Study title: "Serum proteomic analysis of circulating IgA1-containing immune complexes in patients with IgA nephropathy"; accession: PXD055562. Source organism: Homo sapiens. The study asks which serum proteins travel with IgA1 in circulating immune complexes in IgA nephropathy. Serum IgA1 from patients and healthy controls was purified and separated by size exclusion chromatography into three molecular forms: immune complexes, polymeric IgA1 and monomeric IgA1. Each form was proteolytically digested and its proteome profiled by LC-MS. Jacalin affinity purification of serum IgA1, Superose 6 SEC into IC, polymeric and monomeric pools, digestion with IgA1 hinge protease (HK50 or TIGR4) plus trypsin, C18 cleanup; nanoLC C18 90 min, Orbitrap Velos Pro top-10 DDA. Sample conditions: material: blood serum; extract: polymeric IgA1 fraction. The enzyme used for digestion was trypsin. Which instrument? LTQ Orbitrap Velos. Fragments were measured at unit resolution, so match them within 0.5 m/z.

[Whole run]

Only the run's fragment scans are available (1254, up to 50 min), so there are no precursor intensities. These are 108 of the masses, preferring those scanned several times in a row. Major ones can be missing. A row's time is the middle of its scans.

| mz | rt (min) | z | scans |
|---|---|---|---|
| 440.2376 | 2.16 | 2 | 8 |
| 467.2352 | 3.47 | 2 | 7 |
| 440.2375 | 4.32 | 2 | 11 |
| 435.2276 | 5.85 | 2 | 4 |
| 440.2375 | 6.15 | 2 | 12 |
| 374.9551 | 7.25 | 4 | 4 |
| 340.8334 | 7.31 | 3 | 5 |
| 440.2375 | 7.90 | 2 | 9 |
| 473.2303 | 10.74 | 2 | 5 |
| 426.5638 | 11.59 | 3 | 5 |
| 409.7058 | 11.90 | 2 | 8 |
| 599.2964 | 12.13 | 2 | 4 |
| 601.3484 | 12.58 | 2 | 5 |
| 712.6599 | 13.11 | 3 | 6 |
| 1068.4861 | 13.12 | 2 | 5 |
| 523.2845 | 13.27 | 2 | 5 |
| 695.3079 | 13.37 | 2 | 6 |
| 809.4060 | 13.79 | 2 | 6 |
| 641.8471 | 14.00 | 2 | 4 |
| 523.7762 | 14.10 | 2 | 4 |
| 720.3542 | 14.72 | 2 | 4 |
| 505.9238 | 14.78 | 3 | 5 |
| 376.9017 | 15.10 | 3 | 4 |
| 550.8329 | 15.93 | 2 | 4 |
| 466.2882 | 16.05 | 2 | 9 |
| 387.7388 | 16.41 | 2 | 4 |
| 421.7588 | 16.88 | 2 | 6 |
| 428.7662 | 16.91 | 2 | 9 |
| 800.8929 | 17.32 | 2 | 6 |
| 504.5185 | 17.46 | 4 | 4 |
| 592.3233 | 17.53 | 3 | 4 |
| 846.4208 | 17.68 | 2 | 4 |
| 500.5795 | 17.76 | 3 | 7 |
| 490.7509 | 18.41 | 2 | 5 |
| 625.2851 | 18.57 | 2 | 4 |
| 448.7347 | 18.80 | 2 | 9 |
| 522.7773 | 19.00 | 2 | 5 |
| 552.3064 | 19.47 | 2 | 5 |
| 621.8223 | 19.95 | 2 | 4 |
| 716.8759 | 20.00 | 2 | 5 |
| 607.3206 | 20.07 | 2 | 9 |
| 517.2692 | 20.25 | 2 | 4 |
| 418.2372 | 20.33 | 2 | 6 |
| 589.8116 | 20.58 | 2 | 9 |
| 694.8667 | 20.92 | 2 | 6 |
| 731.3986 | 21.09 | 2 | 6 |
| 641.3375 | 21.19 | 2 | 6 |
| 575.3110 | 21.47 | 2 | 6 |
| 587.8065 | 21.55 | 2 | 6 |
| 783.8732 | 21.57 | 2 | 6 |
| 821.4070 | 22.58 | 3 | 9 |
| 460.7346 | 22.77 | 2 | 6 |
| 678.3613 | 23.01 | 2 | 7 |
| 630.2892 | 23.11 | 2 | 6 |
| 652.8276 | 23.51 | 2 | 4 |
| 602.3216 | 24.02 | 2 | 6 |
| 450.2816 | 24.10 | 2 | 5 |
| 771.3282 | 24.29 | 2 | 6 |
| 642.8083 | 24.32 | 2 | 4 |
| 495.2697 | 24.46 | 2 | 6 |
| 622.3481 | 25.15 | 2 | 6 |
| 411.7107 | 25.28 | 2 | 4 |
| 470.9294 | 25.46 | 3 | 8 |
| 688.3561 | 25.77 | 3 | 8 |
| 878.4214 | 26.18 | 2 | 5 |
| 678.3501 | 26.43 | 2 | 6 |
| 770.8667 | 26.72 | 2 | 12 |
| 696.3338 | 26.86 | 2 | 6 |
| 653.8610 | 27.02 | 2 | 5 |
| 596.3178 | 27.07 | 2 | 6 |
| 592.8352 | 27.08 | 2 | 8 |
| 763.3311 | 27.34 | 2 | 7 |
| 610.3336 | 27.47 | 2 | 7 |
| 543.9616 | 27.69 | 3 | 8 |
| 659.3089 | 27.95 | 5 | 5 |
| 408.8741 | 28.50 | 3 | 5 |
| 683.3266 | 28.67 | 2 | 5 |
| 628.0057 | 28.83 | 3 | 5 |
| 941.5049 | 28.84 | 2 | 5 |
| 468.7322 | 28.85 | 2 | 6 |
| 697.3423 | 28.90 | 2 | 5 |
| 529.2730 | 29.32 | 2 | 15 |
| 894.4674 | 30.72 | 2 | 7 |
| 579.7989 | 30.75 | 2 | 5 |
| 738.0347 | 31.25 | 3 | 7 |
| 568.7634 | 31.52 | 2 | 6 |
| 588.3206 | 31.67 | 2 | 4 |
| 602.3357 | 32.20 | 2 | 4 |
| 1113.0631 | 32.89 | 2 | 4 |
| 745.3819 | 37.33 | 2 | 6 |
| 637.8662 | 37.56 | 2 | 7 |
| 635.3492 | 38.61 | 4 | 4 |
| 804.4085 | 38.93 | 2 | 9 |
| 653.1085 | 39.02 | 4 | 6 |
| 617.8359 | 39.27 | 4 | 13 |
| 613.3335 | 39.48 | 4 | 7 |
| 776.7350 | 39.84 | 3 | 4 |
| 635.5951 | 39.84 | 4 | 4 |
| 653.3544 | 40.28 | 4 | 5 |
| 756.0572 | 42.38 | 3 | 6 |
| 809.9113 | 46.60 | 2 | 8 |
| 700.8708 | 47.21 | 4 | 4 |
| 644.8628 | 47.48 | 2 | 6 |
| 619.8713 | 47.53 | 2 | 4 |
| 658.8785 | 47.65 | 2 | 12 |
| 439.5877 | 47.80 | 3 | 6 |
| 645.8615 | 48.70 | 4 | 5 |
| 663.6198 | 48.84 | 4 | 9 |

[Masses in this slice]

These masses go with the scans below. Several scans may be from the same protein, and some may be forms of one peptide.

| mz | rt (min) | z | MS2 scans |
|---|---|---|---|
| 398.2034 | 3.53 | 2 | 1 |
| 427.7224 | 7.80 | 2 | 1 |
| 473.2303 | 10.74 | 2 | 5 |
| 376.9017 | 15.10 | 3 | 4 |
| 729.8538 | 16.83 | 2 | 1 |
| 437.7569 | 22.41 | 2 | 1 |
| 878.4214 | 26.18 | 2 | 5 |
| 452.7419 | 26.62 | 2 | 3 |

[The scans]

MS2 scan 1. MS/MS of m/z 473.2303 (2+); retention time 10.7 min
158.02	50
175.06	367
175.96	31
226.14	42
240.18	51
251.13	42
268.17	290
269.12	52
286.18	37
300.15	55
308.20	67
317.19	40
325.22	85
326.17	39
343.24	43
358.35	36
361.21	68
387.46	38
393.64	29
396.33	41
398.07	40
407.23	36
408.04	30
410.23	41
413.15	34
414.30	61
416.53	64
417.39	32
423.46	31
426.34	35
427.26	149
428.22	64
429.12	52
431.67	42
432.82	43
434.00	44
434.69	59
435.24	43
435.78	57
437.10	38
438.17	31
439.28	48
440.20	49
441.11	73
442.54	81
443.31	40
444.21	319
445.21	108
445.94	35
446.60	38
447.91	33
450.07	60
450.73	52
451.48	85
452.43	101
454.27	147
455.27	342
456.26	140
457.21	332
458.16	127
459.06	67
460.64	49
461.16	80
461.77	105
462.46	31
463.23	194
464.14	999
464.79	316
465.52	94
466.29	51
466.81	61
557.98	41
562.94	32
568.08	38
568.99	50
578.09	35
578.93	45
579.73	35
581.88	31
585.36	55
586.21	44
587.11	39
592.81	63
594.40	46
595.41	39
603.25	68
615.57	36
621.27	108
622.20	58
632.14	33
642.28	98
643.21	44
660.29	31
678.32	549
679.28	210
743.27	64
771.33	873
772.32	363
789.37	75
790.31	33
Candidate peptides:
1. SSQGQPWR (0.95)
Annotated peaks:
175.06  y(1) or b(2)
361.21  y(2)
440.20  y(3)-18
458.16  y(3)
464.14  prec-18^2
771.33  y(6)
772.32  y(6)+i

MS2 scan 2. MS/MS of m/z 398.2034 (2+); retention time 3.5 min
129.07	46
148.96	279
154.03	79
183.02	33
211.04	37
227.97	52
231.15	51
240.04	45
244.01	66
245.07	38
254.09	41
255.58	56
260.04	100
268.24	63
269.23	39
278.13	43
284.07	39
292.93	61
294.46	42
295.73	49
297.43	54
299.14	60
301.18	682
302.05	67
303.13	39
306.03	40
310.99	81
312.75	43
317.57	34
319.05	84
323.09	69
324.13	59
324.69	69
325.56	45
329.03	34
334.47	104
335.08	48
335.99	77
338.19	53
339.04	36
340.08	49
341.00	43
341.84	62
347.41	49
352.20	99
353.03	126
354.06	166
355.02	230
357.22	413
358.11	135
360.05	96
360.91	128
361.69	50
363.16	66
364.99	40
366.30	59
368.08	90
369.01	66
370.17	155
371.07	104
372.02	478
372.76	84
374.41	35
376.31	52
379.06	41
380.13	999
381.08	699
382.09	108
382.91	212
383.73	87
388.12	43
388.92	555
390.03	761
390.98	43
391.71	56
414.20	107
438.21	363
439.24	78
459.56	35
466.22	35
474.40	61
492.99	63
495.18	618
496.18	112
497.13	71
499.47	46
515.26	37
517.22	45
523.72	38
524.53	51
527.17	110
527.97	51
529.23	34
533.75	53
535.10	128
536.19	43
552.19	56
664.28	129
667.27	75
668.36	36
Candidate peptides:
1. GEGGPPGPK (0.85)
Annotated peaks:
301.18  y(3) or b(4)
370.17  a(5) or y(8)^2
380.13  b(5)-18
388.92  prec-18^2
390.03  prec-17^2
495.18  y(5) or b(6)

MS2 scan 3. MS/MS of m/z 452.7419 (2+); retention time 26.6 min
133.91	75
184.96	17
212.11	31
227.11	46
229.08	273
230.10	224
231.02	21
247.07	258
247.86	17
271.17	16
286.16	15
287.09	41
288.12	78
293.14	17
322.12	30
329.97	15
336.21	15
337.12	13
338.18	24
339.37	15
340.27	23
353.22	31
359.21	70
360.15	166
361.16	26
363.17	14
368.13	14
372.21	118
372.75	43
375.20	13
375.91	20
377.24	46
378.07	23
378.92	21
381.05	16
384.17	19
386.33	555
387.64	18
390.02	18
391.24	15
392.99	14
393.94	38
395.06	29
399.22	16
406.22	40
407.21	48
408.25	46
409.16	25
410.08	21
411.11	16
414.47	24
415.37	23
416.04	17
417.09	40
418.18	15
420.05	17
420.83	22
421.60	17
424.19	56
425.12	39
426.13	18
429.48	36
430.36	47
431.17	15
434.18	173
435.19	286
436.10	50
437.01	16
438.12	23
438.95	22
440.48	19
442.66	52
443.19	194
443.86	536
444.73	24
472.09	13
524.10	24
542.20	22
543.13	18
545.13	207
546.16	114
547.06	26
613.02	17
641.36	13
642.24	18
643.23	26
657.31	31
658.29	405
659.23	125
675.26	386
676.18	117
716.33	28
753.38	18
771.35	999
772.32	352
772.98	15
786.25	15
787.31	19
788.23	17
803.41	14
Candidate peptides:
1. TKEEEIR (0.60)
Annotated peaks:
212.11  b(2)-18
230.10  b(2)
288.12  y(2)
359.21  b(3)
417.09  y(3)
418.18  y(3)+i
443.86  prec-18^2
657.31  y(5)-18
658.29  y(5)-17
659.23  y(5)-17+i
675.26  y(5)
676.18  y(5)+i

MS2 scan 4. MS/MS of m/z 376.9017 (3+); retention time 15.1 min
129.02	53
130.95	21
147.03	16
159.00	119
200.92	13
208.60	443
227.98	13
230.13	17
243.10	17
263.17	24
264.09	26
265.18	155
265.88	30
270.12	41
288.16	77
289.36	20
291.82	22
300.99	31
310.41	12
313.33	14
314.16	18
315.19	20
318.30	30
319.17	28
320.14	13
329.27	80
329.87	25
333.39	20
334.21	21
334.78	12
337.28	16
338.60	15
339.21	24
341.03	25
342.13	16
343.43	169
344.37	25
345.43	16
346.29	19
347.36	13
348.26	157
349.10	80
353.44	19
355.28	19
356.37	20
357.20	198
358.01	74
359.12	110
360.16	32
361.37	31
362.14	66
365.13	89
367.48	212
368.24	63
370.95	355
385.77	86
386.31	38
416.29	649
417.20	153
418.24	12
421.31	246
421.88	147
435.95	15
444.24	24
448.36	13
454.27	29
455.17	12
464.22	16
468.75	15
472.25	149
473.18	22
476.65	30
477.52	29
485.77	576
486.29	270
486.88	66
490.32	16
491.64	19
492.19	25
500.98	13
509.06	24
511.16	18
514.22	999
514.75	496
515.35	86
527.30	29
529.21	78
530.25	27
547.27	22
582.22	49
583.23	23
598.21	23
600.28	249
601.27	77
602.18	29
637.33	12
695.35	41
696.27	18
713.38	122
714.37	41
Candidate peptides:
1. REAELLKLR as its M+1 isotope (0.35)
2. NTISLLVAGLK (0.25)
Annotated peaks for the leading candidate:
208.60  y(3)^2
265.18  y(4)^2
288.16  y(2)
329.27  a(3)
339.21  b(3)-18
357.20  b(3)
370.95  prec-18^3
386.31  y(6)^2
416.29  y(3)
417.20  y(3)+i
421.88  y(7)^2
486.29  b(4) or y(8)^2

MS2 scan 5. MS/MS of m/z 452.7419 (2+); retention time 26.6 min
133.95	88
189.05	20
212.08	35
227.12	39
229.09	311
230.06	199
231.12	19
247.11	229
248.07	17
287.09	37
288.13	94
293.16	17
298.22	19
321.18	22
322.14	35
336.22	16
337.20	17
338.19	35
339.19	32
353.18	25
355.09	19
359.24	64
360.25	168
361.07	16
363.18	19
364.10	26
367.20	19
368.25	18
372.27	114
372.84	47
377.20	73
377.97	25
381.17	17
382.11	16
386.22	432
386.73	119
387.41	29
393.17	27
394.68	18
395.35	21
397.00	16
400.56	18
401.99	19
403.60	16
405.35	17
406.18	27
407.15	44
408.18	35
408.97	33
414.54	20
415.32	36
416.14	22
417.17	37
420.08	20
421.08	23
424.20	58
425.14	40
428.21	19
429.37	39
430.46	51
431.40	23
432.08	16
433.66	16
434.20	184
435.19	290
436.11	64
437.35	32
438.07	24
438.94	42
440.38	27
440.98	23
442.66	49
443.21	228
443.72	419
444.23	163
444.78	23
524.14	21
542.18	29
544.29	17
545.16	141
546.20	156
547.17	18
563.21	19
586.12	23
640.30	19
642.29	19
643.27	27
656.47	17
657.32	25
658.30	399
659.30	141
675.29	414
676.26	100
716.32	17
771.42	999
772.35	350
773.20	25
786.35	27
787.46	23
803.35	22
Candidate peptides:
1. TKEEEIR (0.60)
Annotated peaks:
212.08  b(2)-18
230.06  b(2)
288.13  y(2)
359.24  b(3)
417.17  y(3)
443.72  prec-18^2
546.20  y(4)
547.17  y(4)+i
657.32  y(5)-18
675.29  y(5)
676.26  y(5)+i
786.35  y(6)-17
803.35  y(6)

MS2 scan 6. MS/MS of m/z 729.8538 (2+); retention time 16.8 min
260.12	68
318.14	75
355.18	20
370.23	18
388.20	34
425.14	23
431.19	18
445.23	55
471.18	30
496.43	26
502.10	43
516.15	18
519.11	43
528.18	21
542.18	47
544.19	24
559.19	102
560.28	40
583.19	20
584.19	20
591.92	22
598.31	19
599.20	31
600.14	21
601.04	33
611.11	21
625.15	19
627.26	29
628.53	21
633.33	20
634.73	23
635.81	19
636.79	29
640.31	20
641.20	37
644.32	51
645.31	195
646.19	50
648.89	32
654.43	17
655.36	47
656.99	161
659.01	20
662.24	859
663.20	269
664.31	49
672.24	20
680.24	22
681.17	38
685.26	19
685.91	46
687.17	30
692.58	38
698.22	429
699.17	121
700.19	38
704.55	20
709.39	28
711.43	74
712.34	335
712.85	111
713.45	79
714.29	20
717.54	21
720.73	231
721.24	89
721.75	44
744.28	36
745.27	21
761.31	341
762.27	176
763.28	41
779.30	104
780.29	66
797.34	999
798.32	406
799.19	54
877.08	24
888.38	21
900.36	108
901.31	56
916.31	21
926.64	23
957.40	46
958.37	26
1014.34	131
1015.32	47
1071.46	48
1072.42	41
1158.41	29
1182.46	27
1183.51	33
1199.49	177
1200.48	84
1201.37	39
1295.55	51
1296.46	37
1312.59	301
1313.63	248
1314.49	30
Candidate peptides:
1. LEEASRQPCGQQL (0.99)
Annotated peaks:
260.12  y(2)
388.20  y(3)
425.14  b(4)-18
445.23  y(4)
645.31  y(6)
646.19  y(6)+i
720.73  prec-18^2
797.34  b(7)-17
798.32  b(7)-17+i
1014.34  b(9)
1015.32  b(9)+i
1071.46  b(10)
1072.42  b(10)+i
1182.46  b(11)-17
1199.49  b(11)
1200.48  b(11)+i

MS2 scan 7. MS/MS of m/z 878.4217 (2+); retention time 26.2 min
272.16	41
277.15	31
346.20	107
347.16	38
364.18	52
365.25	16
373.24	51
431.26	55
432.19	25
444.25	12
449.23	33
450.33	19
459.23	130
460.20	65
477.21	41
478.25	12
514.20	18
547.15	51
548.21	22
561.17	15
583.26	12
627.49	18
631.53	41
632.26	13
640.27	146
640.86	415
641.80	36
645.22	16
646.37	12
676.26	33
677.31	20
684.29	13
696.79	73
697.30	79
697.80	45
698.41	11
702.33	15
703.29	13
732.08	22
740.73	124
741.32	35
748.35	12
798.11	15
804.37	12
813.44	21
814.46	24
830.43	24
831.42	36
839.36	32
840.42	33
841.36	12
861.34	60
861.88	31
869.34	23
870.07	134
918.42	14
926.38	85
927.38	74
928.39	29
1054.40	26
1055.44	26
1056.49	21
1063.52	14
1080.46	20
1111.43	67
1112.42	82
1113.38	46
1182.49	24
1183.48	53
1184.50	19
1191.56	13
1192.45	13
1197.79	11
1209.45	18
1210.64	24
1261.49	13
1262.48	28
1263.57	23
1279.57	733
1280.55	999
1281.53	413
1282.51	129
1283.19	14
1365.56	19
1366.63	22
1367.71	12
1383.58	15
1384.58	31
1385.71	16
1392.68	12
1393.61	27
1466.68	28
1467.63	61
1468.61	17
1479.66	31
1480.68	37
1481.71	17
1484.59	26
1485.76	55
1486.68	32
Candidate peptides: no peptide assigned

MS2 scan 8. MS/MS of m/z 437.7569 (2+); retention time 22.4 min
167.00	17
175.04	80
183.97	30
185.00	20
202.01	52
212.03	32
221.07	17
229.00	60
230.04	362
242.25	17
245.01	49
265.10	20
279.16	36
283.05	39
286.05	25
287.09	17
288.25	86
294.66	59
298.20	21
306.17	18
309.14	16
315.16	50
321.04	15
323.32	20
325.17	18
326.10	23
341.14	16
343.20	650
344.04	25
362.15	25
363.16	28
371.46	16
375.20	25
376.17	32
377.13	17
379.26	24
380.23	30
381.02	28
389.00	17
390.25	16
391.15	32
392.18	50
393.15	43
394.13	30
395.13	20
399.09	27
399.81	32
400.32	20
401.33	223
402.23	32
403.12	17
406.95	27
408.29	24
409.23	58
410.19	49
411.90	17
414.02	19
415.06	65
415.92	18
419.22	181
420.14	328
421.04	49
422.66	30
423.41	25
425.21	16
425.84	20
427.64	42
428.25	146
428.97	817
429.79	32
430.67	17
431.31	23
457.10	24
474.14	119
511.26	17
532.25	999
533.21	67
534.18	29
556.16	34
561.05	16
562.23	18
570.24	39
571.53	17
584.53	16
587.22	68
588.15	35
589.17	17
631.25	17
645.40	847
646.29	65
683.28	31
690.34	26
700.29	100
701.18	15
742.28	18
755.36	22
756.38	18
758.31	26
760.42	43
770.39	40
Candidate peptides:
1. KTIEDLR (0.65)
2. TKIEDLR (0.05)
Annotated peaks for the leading candidate:
175.04  y(1)
202.01  a(2)
212.03  b(2)-18
230.04  b(2)
288.25  y(2)
315.16  a(3)
326.10  b(3)-17
343.20  b(3)
428.97  prec-18^2
532.25  y(4)
533.21  y(4)+i
570.24  b(5)-17
587.22  b(5)
588.15  b(5)+i
645.40  y(5)
646.29  y(5)+i
683.28  b(6)-17
700.29  b(6)
701.18  b(6)+i

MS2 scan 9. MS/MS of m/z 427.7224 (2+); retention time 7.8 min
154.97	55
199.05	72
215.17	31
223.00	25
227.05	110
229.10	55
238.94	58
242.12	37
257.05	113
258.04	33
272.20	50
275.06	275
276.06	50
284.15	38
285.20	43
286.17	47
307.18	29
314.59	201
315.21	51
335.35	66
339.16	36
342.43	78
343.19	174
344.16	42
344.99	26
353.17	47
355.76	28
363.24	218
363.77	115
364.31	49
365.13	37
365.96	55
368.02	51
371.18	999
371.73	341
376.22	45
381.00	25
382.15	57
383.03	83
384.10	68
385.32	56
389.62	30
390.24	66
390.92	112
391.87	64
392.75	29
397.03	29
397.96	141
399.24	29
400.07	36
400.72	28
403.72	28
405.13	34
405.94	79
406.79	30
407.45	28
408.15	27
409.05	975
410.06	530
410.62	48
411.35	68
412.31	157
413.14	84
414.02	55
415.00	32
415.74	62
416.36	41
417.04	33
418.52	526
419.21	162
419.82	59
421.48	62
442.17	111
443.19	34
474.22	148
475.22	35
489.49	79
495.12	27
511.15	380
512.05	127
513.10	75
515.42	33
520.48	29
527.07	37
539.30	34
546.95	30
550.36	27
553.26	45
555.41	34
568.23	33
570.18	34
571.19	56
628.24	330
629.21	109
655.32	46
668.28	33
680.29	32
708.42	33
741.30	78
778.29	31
Candidate peptides:
1. EGPVEAPR (0.80)
Annotated peaks:
284.15  b(3)
343.19  y(3)
363.24  y(7)^2
383.03  b(4)
418.52  prec-18^2
571.19  y(5)
668.28  y(6)
680.29  b(7)

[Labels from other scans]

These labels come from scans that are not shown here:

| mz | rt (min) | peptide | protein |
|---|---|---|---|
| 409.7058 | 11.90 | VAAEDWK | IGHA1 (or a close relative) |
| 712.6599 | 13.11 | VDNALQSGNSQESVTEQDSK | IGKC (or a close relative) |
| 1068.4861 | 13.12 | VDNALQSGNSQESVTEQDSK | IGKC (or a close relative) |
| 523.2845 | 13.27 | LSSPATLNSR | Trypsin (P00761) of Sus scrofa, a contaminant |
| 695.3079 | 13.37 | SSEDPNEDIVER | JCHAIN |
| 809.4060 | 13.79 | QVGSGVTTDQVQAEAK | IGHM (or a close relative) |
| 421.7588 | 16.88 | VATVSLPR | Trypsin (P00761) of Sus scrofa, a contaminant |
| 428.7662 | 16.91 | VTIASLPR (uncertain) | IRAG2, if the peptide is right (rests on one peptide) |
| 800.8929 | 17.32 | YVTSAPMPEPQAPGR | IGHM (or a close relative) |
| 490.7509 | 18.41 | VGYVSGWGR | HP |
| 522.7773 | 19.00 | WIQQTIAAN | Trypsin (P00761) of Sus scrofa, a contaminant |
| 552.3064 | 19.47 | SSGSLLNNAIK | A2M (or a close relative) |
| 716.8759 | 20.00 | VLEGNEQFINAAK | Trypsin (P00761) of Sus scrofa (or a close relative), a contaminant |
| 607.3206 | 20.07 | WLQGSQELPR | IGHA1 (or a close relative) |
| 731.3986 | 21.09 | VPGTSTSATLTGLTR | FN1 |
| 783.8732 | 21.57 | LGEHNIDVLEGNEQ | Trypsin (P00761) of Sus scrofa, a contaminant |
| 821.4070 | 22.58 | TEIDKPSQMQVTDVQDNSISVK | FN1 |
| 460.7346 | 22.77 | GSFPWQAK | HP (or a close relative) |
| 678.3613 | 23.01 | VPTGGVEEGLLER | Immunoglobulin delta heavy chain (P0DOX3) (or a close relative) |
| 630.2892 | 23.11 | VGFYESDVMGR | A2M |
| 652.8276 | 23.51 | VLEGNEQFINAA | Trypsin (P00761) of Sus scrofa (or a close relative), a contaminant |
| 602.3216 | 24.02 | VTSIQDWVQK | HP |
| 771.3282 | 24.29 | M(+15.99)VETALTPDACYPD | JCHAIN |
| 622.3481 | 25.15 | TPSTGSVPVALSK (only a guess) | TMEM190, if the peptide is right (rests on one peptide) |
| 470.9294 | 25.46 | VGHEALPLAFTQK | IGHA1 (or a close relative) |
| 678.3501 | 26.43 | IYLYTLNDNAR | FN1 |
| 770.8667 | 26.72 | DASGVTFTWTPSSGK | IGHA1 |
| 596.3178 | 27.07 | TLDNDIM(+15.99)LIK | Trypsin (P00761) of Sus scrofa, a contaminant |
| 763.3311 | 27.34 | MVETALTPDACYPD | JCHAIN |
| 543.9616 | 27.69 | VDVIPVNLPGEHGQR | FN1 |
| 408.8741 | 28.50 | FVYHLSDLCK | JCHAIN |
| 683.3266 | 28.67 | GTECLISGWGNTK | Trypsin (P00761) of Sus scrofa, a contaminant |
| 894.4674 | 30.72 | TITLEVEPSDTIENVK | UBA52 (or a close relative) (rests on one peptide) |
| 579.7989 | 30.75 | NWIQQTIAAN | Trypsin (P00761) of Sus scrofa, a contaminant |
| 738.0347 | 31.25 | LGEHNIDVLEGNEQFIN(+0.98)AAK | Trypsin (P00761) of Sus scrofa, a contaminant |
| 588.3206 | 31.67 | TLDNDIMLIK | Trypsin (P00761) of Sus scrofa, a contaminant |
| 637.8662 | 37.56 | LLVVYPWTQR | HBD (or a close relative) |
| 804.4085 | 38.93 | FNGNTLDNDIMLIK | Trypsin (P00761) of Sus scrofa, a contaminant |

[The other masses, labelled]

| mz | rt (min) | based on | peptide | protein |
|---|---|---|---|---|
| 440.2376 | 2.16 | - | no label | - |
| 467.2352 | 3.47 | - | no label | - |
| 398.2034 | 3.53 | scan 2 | GEGGPPGPK | COL5A1 |
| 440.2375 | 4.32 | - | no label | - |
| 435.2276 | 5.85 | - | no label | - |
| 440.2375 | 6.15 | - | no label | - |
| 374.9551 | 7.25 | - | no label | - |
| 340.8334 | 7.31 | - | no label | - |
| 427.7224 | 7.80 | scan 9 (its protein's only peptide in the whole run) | EGPVEAPR (uncertain) | INSM1, if the peptide is right (rests on one peptide) |
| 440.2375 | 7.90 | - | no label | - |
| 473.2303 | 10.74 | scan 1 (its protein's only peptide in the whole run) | SSQGQPWR | FAM120B (rests on one peptide) |
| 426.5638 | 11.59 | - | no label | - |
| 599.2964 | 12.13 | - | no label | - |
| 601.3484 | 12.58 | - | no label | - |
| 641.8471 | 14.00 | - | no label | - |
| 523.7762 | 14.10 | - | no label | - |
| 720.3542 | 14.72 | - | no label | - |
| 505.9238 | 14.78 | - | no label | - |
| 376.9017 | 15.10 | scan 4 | REAELLKLR as its M+1 isotope (only a guess) | - |
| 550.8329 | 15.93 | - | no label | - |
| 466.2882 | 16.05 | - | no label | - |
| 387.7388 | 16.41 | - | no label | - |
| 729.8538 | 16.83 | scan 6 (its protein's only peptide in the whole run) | LEEASRQPCGQQL | SHROOM3 (rests on one peptide) |
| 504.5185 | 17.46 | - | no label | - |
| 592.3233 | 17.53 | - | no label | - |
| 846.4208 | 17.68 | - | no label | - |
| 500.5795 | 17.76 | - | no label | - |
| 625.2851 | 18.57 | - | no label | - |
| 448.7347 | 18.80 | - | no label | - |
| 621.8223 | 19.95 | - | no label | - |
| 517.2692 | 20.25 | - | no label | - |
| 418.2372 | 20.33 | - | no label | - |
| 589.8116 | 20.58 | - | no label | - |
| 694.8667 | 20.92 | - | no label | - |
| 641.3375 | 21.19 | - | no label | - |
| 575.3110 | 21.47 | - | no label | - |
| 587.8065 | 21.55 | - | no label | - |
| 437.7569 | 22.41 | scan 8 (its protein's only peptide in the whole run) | KTIEDLR (uncertain) | KRT14 (or a close relative), if the peptide is right (rests on one peptide) |
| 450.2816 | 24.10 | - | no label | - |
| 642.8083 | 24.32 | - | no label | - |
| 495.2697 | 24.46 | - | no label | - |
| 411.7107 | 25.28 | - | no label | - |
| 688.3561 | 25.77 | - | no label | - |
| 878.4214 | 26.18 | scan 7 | no label | - |
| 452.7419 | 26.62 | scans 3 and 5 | TKEEEIR (uncertain) | - |
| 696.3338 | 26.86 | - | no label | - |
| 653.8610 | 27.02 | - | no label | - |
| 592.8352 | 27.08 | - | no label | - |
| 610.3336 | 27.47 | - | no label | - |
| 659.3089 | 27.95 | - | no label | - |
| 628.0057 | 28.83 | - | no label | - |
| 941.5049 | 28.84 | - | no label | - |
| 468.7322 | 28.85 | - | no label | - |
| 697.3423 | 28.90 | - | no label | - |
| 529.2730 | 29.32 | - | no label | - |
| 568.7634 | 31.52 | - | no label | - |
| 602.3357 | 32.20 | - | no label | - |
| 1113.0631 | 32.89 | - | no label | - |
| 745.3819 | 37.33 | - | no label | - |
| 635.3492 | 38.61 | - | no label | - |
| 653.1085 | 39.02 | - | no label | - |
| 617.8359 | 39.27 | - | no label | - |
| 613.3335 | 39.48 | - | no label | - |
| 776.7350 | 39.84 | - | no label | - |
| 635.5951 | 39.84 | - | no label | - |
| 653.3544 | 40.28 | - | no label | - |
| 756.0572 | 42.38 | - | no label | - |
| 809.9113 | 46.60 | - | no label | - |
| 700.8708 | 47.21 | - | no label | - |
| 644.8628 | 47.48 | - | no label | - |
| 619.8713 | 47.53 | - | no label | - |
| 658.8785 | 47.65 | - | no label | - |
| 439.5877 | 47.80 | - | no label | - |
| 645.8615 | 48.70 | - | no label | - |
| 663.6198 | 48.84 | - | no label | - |